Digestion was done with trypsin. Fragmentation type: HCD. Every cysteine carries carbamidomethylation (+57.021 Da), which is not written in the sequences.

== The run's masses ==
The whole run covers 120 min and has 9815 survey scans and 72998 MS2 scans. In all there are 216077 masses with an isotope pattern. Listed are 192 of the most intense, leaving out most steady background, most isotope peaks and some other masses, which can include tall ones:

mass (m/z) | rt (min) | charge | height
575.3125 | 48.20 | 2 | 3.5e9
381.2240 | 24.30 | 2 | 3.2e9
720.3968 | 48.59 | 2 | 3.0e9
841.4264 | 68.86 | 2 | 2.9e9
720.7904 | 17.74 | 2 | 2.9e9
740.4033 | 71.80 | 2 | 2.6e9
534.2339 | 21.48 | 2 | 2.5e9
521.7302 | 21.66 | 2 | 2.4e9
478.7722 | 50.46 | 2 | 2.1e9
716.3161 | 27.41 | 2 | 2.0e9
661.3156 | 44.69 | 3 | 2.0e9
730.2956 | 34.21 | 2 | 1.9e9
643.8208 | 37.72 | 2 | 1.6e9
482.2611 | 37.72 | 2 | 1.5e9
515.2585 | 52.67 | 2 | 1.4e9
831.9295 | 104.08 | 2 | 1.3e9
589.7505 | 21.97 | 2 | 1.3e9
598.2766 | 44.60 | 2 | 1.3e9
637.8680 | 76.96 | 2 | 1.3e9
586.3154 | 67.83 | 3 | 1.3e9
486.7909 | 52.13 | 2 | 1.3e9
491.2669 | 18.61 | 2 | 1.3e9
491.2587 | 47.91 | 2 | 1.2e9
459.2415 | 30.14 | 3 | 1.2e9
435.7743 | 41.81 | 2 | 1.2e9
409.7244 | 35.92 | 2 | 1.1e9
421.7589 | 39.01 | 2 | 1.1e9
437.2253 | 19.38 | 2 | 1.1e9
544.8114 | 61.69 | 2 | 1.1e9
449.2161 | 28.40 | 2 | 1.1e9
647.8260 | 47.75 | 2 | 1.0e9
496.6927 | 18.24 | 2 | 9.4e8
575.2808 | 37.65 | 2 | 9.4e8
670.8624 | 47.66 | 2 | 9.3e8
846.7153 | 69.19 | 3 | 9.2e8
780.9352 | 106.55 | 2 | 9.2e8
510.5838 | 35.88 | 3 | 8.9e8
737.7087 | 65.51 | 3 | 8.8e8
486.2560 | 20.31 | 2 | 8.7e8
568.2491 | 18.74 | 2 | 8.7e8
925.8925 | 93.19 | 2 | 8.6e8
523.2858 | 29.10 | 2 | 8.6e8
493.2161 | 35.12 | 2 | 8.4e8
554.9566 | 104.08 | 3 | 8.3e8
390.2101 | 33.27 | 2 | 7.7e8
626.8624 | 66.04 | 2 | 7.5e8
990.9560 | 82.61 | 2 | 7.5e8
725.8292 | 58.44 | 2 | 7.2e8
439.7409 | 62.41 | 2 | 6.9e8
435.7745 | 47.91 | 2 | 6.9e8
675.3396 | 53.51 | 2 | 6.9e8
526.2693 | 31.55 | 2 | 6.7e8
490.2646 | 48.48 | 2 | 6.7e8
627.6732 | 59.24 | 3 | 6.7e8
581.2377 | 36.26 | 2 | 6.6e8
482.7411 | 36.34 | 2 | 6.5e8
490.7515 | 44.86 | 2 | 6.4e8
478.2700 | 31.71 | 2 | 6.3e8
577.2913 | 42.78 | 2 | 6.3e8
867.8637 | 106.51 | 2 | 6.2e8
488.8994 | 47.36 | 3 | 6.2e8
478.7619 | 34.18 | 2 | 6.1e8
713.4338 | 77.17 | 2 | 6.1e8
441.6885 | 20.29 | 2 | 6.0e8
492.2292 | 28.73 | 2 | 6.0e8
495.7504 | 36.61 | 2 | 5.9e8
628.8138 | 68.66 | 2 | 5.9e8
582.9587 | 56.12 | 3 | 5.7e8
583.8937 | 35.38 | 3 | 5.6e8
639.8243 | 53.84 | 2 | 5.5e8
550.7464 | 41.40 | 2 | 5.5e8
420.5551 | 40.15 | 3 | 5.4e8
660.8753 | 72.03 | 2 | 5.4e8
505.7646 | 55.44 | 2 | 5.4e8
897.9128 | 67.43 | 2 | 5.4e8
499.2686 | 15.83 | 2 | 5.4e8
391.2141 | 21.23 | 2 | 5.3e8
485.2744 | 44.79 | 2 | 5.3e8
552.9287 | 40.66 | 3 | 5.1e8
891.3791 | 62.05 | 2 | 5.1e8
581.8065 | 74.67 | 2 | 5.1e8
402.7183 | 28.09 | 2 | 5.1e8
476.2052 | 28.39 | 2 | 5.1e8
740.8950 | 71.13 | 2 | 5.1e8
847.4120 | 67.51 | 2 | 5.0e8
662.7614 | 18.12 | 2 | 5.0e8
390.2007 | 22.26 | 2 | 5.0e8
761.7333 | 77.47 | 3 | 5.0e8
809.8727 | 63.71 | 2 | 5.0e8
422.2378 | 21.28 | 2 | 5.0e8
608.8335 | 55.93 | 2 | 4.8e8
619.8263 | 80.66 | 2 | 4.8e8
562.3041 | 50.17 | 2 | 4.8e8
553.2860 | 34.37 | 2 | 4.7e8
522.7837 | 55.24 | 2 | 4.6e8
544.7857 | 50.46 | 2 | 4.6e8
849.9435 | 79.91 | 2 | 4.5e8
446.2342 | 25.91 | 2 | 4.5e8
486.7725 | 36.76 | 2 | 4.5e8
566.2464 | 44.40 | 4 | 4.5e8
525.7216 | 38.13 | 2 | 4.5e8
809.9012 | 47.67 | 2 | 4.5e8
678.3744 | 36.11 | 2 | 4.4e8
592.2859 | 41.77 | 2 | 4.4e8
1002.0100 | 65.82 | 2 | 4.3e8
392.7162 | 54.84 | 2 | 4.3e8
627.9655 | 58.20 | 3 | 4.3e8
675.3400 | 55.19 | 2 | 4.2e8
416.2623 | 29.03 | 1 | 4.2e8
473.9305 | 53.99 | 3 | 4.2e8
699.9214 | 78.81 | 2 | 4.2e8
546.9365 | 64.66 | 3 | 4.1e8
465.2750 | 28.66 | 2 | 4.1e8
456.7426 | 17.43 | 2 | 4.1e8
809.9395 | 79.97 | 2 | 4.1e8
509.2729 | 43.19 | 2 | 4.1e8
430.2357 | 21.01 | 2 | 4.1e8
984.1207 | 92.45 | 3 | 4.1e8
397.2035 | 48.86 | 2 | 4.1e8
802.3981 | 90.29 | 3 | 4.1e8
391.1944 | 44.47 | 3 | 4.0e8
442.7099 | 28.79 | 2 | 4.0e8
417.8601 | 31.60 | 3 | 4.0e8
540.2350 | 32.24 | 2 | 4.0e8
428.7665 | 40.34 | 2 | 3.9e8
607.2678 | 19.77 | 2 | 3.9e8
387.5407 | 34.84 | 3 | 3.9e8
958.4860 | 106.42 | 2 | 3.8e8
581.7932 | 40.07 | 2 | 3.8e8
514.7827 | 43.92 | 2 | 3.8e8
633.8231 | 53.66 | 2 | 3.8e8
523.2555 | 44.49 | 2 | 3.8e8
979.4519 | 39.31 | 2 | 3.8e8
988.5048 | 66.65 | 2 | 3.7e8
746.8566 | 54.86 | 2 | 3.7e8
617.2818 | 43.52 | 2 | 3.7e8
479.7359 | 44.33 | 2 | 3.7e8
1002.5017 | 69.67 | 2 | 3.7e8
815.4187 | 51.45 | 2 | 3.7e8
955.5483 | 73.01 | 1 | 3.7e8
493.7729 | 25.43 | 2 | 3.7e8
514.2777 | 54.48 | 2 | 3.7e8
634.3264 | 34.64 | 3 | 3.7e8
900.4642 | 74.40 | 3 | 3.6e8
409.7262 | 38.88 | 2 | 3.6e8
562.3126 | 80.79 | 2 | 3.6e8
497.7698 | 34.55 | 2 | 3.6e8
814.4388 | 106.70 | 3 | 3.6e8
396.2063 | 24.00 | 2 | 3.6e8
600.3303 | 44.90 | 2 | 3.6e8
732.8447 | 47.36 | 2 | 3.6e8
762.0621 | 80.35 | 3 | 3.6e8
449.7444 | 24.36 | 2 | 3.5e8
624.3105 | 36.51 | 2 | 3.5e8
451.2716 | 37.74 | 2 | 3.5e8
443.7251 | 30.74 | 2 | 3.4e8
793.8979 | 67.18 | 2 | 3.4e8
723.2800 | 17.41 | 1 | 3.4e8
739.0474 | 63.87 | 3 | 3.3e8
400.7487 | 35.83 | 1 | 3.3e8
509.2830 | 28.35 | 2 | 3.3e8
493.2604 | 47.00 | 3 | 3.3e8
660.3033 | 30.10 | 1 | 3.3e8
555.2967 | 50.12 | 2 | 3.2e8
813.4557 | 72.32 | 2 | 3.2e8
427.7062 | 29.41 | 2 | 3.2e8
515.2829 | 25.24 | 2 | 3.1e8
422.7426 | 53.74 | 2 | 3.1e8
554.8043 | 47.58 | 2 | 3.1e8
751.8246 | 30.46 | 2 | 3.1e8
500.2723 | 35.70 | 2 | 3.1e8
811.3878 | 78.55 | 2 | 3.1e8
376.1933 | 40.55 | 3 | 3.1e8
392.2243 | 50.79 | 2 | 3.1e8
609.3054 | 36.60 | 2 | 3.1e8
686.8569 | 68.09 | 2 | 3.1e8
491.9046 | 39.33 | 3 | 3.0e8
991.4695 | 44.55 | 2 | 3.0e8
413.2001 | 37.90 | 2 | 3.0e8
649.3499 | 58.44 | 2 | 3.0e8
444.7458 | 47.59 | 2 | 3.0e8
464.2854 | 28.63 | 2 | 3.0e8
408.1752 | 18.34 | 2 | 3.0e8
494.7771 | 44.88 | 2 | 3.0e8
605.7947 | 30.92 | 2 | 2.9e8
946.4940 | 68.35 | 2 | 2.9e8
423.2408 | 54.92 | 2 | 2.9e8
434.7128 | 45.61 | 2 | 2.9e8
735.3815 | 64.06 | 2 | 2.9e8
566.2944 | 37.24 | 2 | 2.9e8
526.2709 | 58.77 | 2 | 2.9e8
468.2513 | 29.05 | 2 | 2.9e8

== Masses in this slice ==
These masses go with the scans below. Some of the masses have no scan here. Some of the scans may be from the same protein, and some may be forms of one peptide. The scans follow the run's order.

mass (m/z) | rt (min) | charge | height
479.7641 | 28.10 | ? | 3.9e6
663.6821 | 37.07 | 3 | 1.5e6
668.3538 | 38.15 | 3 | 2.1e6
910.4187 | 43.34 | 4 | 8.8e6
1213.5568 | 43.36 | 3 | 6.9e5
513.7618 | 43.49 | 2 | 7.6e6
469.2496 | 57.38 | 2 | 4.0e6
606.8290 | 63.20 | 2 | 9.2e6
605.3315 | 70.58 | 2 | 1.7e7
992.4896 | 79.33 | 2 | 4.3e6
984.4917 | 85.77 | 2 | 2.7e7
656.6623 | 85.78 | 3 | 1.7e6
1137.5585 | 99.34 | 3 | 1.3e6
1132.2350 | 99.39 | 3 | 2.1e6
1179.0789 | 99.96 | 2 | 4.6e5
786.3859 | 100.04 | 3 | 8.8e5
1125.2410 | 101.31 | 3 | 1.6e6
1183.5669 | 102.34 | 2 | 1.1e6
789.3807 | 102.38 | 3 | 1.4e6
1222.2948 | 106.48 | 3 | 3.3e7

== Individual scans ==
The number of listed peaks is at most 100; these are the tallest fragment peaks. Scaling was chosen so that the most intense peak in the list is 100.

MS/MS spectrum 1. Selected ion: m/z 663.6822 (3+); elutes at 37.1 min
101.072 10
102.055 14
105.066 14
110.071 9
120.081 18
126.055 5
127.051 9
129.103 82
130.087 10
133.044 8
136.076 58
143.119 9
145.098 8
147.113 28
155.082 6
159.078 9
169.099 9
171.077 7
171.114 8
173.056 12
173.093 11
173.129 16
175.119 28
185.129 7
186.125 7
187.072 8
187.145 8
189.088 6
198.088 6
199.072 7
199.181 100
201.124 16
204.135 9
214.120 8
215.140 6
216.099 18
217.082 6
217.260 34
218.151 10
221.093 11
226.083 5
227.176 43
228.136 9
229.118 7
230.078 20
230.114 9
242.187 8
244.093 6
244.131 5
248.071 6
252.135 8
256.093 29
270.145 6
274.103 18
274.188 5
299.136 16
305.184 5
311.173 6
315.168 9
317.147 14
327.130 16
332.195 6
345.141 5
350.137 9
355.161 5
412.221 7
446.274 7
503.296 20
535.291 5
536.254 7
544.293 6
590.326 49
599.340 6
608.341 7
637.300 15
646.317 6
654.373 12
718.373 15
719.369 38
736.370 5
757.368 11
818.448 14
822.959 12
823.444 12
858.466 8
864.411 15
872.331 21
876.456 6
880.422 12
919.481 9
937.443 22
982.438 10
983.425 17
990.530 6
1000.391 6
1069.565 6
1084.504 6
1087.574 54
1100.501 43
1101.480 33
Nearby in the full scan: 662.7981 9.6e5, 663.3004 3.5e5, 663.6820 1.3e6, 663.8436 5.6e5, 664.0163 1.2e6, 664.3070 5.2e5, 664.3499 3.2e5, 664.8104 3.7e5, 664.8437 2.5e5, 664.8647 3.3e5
Assignment: GDTATNTLKPATVESGATVR (0.99)
Fragment assignments:
y11	1087.574
y6	590.326
y7	719.369
b3-H2O	256.093
y1	175.119
y5	503.296
b3	274.103
int SGA	216.099
b4-H2O	327.130
a4	317.147
imm. E	102.055
y8	818.448
b2	173.056
y16²⁺	822.959
y9	919.481
int GAT	230.114
y17²⁺	858.466
int PAT-H2O	252.135
y12²⁺	608.341
y4	446.274
y11-H2O	1069.565
y11²⁺	544.293
int SGA-H2O	198.088
int PAT	270.145
y10	990.530
y12-H2O²⁺	599.340
y11-H2O²⁺	535.291
y2	274.188
b4	345.141
Probably mixed in: IIYGGSVTGATCK [z=2] - y1 147.113, b2 227.176, y5 536.254, y6 637.300, y7 736.370, y9 880.422, y10 937.443, y11 1100.501

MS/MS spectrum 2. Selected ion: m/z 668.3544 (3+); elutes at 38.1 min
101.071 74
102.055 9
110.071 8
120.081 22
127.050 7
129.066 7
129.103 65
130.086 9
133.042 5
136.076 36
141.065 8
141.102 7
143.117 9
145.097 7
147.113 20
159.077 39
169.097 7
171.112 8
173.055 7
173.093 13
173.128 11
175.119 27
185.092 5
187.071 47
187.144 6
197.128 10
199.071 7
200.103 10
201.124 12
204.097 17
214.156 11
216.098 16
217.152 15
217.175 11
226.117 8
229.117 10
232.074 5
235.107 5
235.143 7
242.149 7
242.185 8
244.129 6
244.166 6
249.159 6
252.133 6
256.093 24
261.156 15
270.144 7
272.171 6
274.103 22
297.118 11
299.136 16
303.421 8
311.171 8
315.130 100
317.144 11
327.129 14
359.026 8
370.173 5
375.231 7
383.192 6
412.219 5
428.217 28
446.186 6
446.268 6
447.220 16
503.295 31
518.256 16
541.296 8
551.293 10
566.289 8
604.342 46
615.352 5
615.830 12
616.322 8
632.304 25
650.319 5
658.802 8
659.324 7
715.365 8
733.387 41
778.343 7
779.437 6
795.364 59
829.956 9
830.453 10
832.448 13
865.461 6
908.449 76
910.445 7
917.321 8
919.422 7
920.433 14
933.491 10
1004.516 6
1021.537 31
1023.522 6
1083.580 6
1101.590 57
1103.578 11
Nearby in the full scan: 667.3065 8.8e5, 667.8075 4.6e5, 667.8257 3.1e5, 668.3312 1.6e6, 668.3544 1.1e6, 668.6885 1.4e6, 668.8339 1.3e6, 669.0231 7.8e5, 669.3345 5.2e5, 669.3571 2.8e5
Assignment: none found

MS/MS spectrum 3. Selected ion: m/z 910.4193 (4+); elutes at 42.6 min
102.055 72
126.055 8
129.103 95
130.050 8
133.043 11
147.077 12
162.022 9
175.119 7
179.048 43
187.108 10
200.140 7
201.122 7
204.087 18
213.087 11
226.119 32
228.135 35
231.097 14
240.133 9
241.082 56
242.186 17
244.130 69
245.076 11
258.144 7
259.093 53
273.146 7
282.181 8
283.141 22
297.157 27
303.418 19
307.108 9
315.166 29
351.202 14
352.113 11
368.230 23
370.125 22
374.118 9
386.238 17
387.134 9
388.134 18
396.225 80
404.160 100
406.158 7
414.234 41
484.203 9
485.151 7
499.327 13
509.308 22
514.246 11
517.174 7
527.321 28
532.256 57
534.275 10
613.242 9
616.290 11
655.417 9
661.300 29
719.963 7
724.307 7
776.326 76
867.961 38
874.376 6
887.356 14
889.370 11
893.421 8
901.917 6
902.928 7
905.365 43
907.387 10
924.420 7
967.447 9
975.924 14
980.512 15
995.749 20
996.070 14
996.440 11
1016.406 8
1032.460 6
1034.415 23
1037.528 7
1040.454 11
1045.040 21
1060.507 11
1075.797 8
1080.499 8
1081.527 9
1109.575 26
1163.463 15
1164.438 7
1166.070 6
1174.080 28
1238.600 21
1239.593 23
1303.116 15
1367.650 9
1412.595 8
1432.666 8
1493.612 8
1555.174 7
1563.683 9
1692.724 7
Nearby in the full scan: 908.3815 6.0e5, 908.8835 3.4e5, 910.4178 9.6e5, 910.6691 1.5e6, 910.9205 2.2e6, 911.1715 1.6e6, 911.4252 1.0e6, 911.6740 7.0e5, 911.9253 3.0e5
Assignment: GGLSVIKPPTDEQQQRPQEEEEEEEDEKPQC (0.99)
Fragment assignments:
y3	404.160
b5-H2O	396.225
y6	776.326
imm. E	102.055
y4	532.256
int EE-H2O	241.082
int EE	259.093
y7	905.365
y1	179.048
b5	414.234
b16²⁺	867.961
b3	228.135
int PQ	226.119
y5	661.300
b4	315.166
b21²⁺	1174.080
b6	527.321
b4-H2O	297.157
b20²⁺	1109.575
y8	1034.415
b8-NH3²⁺	368.230
b6-H2O	509.308
int EEE-H2O	370.125
b22²⁺	1238.600
b19²⁺	1045.040
int EEE	388.134
a5	386.238
int IK	242.186
y9	1163.463
b18²⁺	980.512
b23²⁺	1303.116
int EE-CO	231.097
y7-H2O	887.356
a6	499.327
imm. C(cam)	133.043
int DE	245.076
y4-H2O	514.246
int SV	187.108
b24²⁺	1367.650
int EK-H2O	240.133
y3-NH3	387.134
b7	655.417
int PQEE	484.203
int EED	374.118
y2	307.108
y8-H2O	1016.406
y26³⁺	1075.797
a3	200.140
int EK	258.144
int LS	201.122

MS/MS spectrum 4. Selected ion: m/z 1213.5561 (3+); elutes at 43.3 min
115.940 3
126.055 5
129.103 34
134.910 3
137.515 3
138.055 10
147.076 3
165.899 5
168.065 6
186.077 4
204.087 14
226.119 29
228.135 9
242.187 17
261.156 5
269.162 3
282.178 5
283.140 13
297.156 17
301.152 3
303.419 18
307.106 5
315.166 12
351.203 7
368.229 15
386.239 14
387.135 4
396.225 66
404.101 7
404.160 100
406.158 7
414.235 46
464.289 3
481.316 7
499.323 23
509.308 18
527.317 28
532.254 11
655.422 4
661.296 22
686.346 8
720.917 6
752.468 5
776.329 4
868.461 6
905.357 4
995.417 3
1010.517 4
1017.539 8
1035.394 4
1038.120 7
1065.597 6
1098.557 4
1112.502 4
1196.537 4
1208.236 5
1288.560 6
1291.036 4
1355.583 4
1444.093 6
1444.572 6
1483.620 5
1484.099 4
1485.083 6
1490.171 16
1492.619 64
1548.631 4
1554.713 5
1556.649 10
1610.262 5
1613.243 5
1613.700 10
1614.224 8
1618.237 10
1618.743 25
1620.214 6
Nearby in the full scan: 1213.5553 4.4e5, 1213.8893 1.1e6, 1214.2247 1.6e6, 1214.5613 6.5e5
The same neutral mass as scan 3, at another charge. Recurring here: that scan's b6, b7, y2, y3, y4, y5, y6 and y7.
Assignment: GGLSVIKPPTDEQQQRPQEEEEEEEDEKPQC (0.90)
Fragment assignments:
y3	404.160
b5-H2O	396.225
y24²⁺	1492.619
b5	414.235
int PQ	226.119
b6	527.317
b28²⁺+i	1618.743
a6	499.323
y5	661.296
b6-H2O	509.308
int IK	242.187
b4-H2O	297.156
b8-NH3²⁺	368.229
a5	386.239
b4	315.166
y4	532.254
b28²⁺	1618.237
y25²⁺	1556.649
b3	228.135
b11	1065.597
y23²⁺	1444.093
y2	307.106
y24-H2O²⁺	1483.620
b8	752.468
y3-NH3	387.135
y7	905.357
y24-NH3²⁺	1484.099
b7	655.422
y6	776.329

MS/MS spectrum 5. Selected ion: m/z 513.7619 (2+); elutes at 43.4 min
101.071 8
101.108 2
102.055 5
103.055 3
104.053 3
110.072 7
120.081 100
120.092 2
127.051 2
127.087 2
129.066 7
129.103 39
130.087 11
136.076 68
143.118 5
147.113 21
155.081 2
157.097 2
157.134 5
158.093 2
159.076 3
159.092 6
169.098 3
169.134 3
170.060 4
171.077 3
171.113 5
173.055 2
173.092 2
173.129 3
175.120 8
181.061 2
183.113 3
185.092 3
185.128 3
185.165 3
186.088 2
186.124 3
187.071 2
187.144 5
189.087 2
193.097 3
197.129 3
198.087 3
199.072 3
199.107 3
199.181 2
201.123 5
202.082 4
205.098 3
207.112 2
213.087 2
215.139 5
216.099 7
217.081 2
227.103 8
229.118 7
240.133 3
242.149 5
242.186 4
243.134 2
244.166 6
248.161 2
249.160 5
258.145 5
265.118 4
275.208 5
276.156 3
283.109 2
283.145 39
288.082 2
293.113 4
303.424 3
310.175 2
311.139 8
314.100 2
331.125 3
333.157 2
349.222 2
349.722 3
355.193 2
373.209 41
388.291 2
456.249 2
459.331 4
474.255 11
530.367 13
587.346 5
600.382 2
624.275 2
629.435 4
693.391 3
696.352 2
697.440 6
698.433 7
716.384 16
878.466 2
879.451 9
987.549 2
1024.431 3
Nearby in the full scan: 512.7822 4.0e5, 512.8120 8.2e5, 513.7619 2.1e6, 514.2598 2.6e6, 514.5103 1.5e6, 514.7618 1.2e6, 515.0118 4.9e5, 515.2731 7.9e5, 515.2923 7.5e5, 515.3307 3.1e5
Assignment: FYEITPEK (0.99)
Fragment assignments:
imm. F	120.081
imm. Y	136.076
y3	373.209
y1-H2O	129.103
a2	283.145
y1	147.113
y6	716.384
y1-NH3	130.087
y4	474.255
y7	879.451
int PE	227.103
b2	311.139
y4-NH3²⁺	229.118
int TP-CO	171.113
int IT	215.139
imm. E	102.055
y5	587.346
int IT-CO	187.144
y2-H2O	258.145
int YE-CO	265.118
int YE	293.113
int TP	199.107
y2	276.156
int IT-H2O	197.129
int EI	243.134
y4-H2O	456.249
imm. K	101.108

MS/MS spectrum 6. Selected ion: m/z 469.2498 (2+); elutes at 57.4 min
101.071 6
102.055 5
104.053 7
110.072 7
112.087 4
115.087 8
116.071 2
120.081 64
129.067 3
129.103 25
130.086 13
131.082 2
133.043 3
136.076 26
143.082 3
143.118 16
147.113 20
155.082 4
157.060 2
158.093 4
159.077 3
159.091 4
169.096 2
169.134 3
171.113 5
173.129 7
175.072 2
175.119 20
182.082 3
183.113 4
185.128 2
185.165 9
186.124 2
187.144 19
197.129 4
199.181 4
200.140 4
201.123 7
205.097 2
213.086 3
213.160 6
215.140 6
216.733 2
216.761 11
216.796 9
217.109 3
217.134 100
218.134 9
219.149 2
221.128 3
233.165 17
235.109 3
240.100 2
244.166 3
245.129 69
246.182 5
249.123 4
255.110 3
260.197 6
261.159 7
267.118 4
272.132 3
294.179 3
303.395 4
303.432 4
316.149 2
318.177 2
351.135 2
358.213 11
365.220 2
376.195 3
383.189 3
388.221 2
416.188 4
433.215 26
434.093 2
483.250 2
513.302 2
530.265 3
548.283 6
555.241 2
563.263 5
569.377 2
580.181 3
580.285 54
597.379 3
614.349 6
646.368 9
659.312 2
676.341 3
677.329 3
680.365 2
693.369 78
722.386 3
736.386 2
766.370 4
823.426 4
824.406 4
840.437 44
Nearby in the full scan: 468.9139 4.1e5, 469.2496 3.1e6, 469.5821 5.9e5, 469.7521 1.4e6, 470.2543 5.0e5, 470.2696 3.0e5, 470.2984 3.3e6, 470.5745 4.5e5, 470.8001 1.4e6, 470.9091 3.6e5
Assignment: PFLFGSNR (0.99)
Fragment assignments:
a2	217.134
y6	693.369
b2	245.129
imm. F	120.081
y5	580.285
y7	840.437
y4	433.215
y1	175.119
int FL-CO	233.165
b3	358.213
int FL	261.159
y5-NH3	563.263
y4-NH3	416.188
imm. R-NH3	112.087
y1-NH3	158.093
y2-NH3	272.132
y4²⁺	217.109
y6-NH3	676.341
y3	376.195
int FG	205.097

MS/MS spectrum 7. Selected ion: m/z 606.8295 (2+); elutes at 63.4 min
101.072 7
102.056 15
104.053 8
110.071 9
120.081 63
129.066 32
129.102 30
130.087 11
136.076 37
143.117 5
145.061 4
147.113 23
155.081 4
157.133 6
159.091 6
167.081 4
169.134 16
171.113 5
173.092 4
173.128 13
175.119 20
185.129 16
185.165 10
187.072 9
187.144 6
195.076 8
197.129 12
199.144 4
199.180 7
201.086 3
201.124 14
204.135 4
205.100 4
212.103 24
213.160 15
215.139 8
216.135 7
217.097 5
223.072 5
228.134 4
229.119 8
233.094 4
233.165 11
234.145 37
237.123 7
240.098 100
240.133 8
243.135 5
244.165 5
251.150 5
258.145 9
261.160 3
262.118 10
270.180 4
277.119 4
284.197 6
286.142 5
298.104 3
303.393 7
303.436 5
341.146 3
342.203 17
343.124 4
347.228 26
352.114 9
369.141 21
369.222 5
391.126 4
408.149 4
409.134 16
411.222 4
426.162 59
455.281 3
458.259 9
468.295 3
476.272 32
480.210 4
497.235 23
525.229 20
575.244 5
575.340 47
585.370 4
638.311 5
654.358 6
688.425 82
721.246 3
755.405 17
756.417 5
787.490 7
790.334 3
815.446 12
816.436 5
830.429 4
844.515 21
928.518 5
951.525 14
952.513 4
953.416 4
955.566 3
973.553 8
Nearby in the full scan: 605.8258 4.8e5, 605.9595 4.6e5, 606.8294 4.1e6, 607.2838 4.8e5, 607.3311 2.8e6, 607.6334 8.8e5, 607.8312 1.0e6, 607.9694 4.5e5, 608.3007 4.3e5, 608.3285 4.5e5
Assignment: (pyro)-QQEGVIVELSK (0.70); else (pyro)-QQEGVIVEISK (0.30)
The I/L forms fit the peaks equally well.
Fragment assignments (first sequence):
b2	240.098
y6	688.425
b4	426.162
y5	575.340
y2	234.145
y4	476.272
y1-H2O	129.102
y3	347.228
a2	212.103
y1	147.113
a5	497.235
b3	369.141
y8	844.515
b5	525.229
int IVE	342.203
b4-NH3	409.134
int VI	213.160
imm. E	102.056
int LS	201.124
int LS-CO	173.128
y1-NH3	130.087
int VI-CO	185.165
int EG	187.072
b3-NH3	352.114
y4-H2O	458.259
int VE	229.119
int EL-CO	215.139
y9	973.553
imm. Q	101.072
y7	787.490
y2-H2O	216.135
b6	638.311
int EL	243.135
int EGV	286.142
b2-NH3	223.072
b4-H2O	408.149
int GVI	270.180
a3	341.146
Probably mixed in: FNPVTGEVPPR [z=2] - y1 175.119, b2 262.118, y3 369.222, y4 468.295, y6 654.358, y7 755.405, y9 951.525

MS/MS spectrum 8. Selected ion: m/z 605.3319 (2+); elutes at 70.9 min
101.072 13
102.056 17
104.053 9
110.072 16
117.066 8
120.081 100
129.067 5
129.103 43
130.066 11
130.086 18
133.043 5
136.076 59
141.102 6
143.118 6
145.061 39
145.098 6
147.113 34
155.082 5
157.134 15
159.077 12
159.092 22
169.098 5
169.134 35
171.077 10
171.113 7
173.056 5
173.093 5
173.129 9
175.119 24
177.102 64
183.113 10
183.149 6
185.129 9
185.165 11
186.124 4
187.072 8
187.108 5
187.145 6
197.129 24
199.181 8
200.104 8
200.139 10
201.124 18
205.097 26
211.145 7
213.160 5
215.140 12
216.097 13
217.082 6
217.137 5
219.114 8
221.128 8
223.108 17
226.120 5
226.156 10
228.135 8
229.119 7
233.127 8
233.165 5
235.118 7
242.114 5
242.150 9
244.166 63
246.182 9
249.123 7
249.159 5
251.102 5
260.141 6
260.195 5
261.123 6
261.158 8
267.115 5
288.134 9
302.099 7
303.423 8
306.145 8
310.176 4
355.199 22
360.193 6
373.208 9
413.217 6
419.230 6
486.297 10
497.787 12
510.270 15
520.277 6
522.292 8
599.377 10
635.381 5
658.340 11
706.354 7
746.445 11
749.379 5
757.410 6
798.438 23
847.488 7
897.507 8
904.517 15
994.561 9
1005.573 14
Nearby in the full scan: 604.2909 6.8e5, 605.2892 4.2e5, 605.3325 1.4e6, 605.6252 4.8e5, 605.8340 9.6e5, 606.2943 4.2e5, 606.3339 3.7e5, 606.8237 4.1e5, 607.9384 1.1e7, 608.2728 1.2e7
Assignment: SGAPVYLFEVK (0.99)
Fragment assignments:
imm. F	120.081
imm. Y	136.076
y1-H2O	129.103
b2	145.061
y1	147.113
y6	798.438
y1-NH3	130.086
imm. E	102.056
b3	216.097
y8²⁺	497.787
y8	994.561
y2	246.182
a2	117.066
y7	897.507
y4	522.292
int PVY	360.193
y5	635.381
int GAP	226.120

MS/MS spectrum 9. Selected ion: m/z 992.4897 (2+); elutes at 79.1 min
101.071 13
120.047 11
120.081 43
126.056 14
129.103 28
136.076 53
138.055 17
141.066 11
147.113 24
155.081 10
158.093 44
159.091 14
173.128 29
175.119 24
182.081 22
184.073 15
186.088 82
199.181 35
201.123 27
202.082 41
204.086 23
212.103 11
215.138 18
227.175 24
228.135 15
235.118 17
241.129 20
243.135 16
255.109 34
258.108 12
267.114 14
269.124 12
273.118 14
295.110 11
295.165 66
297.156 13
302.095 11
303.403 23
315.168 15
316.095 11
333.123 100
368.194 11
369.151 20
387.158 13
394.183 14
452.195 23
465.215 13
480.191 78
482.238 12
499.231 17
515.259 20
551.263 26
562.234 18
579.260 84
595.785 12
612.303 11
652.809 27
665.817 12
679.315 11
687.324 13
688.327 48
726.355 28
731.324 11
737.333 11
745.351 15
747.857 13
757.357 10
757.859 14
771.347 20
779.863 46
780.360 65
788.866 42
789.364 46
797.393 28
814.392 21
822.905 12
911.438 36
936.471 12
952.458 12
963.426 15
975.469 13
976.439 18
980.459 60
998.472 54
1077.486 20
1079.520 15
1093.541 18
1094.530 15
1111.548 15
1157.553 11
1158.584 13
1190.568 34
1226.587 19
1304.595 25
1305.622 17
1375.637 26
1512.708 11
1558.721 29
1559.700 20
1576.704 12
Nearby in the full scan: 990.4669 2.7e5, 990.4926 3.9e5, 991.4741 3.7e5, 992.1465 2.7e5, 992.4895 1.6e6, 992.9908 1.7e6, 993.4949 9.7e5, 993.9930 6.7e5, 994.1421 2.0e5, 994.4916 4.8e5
Assignment: NAM(ox)FVPHYTLNANSIIY (0.99)
Fragment assignments:
b3	333.123
b5	579.260
b2	186.088
b4	480.191
y2	295.165
b14-H2O²⁺+i	780.360
imm. Y	136.076
b12²⁺	688.327
b14²⁺+i	789.364
b14-H2O²⁺	779.863
a2	158.093
imm. F	120.081
b14²⁺	788.866
int NS	202.082
int II-CO	199.181
b10	1190.568
int ANS-H2O	255.109
int SI-CO	173.128
b14-H2O	1558.721
int PHYTLN	726.355
int SI	201.123
b11²⁺	652.809
b12	1375.637
a5	551.263
int II	227.175
a4	452.195
y1	182.081
b9	1077.486
b5-CH4SO	515.259
b14-NH3	1559.700
b5-NH3	562.234
b8	976.439
int TL	215.138
int PH	235.118
int PHYT	499.231
b13²⁺	745.351
int NSI	315.168
int LN	228.135
int NS-H2O	184.073
int ANS	273.118
int M(ox)F-CO	267.114
int M(ox)FV	394.183
int AM(ox)FV	465.215
int NSI-H2O	297.156
b10²⁺	595.785
b3-CH4SO	269.124
int M(ox)F	295.110
b3-NH3	316.095
b12-H2O²⁺	679.315

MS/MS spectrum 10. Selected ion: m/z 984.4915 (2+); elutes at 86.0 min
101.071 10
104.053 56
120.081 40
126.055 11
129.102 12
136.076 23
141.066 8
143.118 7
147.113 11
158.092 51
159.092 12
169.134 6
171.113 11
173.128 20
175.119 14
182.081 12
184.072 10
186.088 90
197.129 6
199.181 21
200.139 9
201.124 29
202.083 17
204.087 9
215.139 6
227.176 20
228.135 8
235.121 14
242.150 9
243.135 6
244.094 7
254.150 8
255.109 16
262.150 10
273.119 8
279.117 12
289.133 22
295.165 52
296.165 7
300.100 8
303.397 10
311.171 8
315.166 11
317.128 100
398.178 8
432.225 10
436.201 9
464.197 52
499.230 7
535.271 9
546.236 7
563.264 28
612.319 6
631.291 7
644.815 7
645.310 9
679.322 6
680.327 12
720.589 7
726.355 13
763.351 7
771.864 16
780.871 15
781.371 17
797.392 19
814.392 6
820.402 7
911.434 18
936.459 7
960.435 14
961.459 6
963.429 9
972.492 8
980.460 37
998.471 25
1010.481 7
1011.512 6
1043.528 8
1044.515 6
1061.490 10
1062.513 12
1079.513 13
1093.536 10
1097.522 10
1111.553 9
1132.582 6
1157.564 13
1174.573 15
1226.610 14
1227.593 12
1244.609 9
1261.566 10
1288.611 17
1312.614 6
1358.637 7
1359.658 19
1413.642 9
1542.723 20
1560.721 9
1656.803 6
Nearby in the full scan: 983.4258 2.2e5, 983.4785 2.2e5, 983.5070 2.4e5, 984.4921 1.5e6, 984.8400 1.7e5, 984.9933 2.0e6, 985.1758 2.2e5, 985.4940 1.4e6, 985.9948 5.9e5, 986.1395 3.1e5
Compared with scan 9, the neutral mass is about 16.00 Da lighter. The peaks in common include that scan's b2, y1 and y2. Moved by the same mass: that scan's b3 to 317.128, b4 to 464.197, b5 to 563.264, b8 to 960.435, b9 to 1061.490.
Assignment: NAMFVPHYTLNANSIIY (0.99)
Fragment assignments:
b3	317.128
b2	186.088
imm. M	104.053
y2	295.165
b4	464.197
a2	158.092
imm. F	120.081
int SI	201.124
b5	563.264
imm. Y	136.076
a3	289.133
int II-CO	199.181
int SI-CO	173.128
int II	227.176
b14-H2O	1542.723
b12	1359.658
b11	1288.611
int NS	202.083
b14²⁺+i	781.371
b14-H2O²⁺	771.864
int ANS-H2O	255.109
b14²⁺	780.871
b10	1174.573
b8	960.435
int PH	235.121
int PHYTLN	726.355
b10-NH3	1157.564
b12²⁺	680.327
y1	182.081
int MF	279.117
int NSI	315.166
b9	1061.490
int NS-H2O	184.072
a4	436.201
int LN-CO	200.139
a5	535.271
b14	1560.721
int LN	228.135
b3-NH3	300.100
int ANS	273.119
b11²⁺	644.815
int PHYT	499.230
b5-NH3	546.236
int VP	197.129
int VP-CO	169.134
b15-NH3	1656.803
int TL	215.139

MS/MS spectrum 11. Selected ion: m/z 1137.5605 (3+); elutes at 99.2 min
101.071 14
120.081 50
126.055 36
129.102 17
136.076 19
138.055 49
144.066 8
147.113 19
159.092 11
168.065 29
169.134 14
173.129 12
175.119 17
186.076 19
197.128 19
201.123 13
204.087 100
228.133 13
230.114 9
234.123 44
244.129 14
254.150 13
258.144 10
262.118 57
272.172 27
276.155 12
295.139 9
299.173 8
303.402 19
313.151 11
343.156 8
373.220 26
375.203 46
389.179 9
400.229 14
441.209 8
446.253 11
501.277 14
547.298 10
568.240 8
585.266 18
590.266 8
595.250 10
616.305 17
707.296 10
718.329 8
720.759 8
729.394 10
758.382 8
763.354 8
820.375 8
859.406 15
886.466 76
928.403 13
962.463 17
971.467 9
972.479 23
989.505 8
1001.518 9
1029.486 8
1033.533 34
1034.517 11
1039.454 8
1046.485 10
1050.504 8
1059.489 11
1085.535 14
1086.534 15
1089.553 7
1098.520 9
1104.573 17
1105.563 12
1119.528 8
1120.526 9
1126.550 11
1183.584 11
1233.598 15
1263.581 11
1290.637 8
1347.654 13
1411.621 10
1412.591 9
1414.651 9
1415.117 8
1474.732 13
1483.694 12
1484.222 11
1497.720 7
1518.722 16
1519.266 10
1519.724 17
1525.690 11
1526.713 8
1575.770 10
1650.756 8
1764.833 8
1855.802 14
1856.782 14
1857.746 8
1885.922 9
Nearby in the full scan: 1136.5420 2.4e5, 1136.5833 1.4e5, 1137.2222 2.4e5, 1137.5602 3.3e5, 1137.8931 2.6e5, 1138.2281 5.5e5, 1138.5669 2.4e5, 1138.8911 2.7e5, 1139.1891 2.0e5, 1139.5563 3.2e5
Assignment: unidentified

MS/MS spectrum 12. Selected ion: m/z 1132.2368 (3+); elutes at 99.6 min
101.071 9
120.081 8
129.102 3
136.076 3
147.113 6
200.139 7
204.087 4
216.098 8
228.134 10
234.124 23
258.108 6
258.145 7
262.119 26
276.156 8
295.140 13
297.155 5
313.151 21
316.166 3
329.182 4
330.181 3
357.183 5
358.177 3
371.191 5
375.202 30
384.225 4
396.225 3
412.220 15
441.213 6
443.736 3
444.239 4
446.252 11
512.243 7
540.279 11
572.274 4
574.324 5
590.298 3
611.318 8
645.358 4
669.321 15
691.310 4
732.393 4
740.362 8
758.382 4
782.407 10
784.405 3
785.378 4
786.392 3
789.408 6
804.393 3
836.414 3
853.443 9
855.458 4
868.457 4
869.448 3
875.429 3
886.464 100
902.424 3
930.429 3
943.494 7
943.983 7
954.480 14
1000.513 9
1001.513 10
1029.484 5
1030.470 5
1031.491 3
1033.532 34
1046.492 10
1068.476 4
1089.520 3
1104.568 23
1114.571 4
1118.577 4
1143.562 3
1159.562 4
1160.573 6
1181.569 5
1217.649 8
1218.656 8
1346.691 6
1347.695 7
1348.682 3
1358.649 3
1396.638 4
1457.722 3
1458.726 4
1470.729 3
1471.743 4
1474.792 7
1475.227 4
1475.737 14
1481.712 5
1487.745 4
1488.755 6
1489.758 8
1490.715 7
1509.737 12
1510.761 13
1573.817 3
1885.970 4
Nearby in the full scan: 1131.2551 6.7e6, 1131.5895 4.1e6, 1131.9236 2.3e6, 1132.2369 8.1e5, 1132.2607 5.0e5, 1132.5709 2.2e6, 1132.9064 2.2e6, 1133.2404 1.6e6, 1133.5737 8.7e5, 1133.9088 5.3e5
Assignment: not identified

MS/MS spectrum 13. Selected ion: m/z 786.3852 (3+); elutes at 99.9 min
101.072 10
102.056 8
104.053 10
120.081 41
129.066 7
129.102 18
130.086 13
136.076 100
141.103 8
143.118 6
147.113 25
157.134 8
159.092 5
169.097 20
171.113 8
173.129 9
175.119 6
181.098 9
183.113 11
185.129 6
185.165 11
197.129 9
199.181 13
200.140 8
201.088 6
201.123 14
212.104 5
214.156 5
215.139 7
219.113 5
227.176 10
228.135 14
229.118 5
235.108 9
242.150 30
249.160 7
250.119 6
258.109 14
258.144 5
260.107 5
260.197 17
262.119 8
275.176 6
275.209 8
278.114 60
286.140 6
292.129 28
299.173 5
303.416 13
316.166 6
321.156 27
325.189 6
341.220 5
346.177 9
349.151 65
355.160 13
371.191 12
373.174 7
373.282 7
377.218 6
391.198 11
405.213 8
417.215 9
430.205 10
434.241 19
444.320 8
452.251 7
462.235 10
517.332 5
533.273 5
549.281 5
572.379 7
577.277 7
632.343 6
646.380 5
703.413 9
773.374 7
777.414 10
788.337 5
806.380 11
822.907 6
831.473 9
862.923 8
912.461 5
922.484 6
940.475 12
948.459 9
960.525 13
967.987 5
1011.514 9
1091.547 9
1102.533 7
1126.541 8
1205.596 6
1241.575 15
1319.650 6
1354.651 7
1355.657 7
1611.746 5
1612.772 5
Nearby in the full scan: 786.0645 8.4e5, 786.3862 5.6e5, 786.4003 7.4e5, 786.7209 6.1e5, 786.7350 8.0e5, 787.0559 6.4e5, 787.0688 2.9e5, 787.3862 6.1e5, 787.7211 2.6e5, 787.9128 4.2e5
Assignment: GGYAIPAFNFNNMEQMQAIIK (0.99)
Fragment assignments:
imm. Y	136.076
b4	349.151
b3	278.114
imm. F	120.081
int GYA	292.129
a4	321.156
y1	147.113
a5	434.241
y1-H2O	129.102
y2	260.197
y1-NH3	130.086
y8	960.525
b5	462.235
imm. Q	101.072
imm. M	104.053
y16²⁺	948.459
y6	703.413
y7	831.473
y9	1091.547
y4	444.320
imm. E	102.056
int GYAI	405.213
int PAFNF	577.277
y3	373.282
y5	572.379
y10	1205.596
int PAF	316.166
a3	250.119
y11	1319.650
b3-H2O	260.107

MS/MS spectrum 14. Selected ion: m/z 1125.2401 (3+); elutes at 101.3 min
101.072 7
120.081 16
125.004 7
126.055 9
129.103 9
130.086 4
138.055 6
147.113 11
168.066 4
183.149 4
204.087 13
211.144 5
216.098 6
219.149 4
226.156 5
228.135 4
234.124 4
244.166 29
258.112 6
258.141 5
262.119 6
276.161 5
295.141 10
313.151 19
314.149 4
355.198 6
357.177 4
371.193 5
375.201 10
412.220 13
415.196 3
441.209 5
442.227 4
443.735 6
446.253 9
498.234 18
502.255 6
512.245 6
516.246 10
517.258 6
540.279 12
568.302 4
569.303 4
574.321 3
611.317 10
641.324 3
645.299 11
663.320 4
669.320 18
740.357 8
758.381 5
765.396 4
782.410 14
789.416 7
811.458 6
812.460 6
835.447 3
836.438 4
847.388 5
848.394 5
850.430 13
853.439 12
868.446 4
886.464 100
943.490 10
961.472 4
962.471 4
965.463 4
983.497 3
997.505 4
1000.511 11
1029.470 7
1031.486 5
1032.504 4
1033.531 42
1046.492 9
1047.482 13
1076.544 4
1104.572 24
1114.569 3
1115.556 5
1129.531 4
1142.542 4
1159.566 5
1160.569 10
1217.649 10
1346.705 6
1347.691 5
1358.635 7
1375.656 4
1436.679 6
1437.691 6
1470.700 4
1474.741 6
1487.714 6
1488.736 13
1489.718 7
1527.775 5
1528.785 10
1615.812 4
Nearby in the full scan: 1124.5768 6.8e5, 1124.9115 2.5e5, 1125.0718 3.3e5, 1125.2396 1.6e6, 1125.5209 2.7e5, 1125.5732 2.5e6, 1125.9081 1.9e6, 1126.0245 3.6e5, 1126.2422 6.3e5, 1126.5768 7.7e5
Assignment: NFLAGSQDN(deam)VISQIPSQVQELAFPGSAQAVEK (0.70); else NFLAGSQDNVISQ(deam)IPSQVQELAFPGSAQAVEK (0.15); else NFLAGSQ(deam)DNVISQIPSQVQELAFPGSAQAVEK (0.10)
The peaks do not settle the modification site.
Fragment assignments (first sequence):
y9	886.464
y10	1033.531
y11	1104.572
int PSQ	313.151
int PSQVQE	669.320
imm. F	120.081
int PSQV	412.220
b14	1488.736
b10	1047.482
int PSQVQ	540.279
y29³⁺	1000.511
y1	147.113
y12	1217.649
b3	375.201
y18²⁺	943.490
b11	1160.569
int PSQ-H2O	295.141
y4	446.253
y1-H2O	129.103
imm. Q	101.072
y8	789.416
b10-H2O	1029.470
b13-NH3	1358.635
b2	262.119
int PGSAQA	512.245
int SQ	216.098
y9²⁺	443.735
y14	1474.741
y13	1346.705
y2	276.161
int IP	211.144
int PGSAQ	441.209
int QEL	371.193
y2-H2O	258.141
b13	1375.656
y1-NH3	130.086
int QV	228.135
int QELA	442.227
a2	234.124
b11-H2O	1142.542
y9-H2O	868.446
int IP-CO	183.149
b14-H2O	1470.700
int VQE	357.177
y5	574.321

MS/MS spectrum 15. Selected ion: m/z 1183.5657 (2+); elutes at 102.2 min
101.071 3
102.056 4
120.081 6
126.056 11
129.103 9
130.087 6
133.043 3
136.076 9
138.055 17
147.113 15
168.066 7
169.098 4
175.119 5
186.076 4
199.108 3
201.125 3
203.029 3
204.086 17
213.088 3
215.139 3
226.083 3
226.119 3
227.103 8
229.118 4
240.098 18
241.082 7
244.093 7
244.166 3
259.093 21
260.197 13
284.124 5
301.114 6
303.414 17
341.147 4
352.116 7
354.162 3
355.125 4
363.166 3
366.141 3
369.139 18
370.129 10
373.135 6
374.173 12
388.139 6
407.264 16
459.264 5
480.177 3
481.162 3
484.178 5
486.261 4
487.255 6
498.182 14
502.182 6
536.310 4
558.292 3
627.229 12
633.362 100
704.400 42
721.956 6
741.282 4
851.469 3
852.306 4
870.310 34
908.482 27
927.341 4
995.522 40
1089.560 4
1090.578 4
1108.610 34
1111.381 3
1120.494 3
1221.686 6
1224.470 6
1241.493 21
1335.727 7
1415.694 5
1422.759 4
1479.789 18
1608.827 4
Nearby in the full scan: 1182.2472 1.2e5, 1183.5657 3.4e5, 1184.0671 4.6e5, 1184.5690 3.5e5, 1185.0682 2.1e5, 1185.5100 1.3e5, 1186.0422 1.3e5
Assignment: QQEEENEGSNILSGFAPEFLK (0.99)
Fragment assignments:
y5	633.362
y6	704.400
y9	995.522
b7-NH3	870.310
y10	1108.610
y8	908.482
b11-NH3	1241.493
int EE	259.093
b3-NH3	369.139
y14	1479.789
b2-NH3	240.098
y3	407.264
y1	147.113
b4-NH3	498.182
y2	260.197
int PEF	374.173
b5-NH3	627.229
y1-H2O	129.103
int PE	227.103
int EN	244.093
y12	1335.727
int EE-H2O	241.082
int NEG	301.114
int EEN	373.135
y1-NH3	130.087
int EEEN	502.182
y11	1221.686
int EEE	388.139
imm. F	120.081
int PEFL	487.255
int AP	169.098
imm. E	102.056
int EEN-H2O	355.125
y4	536.310
b8-NH3	927.341
y13	1422.759
y15	1608.827
y7	851.469
int LS	201.125
a1	101.071
int SGFA	363.166
int EN-H2O	226.083
int PE-CO	199.108

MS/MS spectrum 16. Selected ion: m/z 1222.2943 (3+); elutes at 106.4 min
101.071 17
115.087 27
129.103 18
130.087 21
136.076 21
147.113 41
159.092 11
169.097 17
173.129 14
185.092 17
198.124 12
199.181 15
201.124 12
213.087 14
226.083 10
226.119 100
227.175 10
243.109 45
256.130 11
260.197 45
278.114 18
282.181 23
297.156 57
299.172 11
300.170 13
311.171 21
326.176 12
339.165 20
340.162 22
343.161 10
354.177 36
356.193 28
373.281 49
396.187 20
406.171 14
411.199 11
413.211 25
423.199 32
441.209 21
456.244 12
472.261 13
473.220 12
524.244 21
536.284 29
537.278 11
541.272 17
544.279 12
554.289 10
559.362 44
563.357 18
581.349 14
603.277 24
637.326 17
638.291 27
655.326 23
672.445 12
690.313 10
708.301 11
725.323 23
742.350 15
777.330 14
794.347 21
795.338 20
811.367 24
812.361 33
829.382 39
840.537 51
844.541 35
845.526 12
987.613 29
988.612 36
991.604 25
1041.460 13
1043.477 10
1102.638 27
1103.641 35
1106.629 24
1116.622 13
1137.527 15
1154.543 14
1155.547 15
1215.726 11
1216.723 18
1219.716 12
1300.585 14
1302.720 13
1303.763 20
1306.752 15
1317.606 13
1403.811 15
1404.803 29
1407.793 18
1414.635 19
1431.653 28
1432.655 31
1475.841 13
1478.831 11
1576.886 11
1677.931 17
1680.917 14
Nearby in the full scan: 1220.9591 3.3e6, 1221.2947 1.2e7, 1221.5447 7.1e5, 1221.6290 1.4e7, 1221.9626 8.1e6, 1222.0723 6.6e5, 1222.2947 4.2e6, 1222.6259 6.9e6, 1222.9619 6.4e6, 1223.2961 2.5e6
Assignment: unidentified

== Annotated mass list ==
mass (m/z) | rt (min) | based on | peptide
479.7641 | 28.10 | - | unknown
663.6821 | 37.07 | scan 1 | GDTATNTLKPATVESGATVR
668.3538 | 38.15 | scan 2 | unknown
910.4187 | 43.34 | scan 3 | GGLSVIKPPTDEQQQRPQEEEEEEEDEKPQC
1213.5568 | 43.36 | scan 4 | GGLSVIKPPTDEQQQRPQEEEEEEEDEKPQC
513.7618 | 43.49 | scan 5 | FYEITPEK
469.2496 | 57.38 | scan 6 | PFLFGSNR
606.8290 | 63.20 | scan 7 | (pyro)-QQEGVIVELSK (I or L uncertain)
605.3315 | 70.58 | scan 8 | SGAPVYLFEVK
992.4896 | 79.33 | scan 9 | NAM(ox)FVPHYTLNANSIIY
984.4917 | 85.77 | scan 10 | NAMFVPHYTLNANSIIY
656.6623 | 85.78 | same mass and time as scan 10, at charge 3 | NAMFVPHYTLNANSIIY
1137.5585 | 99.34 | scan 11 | unknown
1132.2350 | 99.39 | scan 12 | unknown
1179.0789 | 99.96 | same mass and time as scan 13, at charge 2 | GGYAIPAFNFNNMEQMQAIIK
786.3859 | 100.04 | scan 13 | GGYAIPAFNFNNMEQMQAIIK
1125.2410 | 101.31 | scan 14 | NFLAGSQDN(deam)VISQIPSQVQELAFPGSAQAVEK (site uncertain)
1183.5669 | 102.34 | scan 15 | QQEEENEGSNILSGFAPEFLK
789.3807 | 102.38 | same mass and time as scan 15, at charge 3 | QQEEENEGSNILSGFAPEFLK
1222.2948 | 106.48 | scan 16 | unknown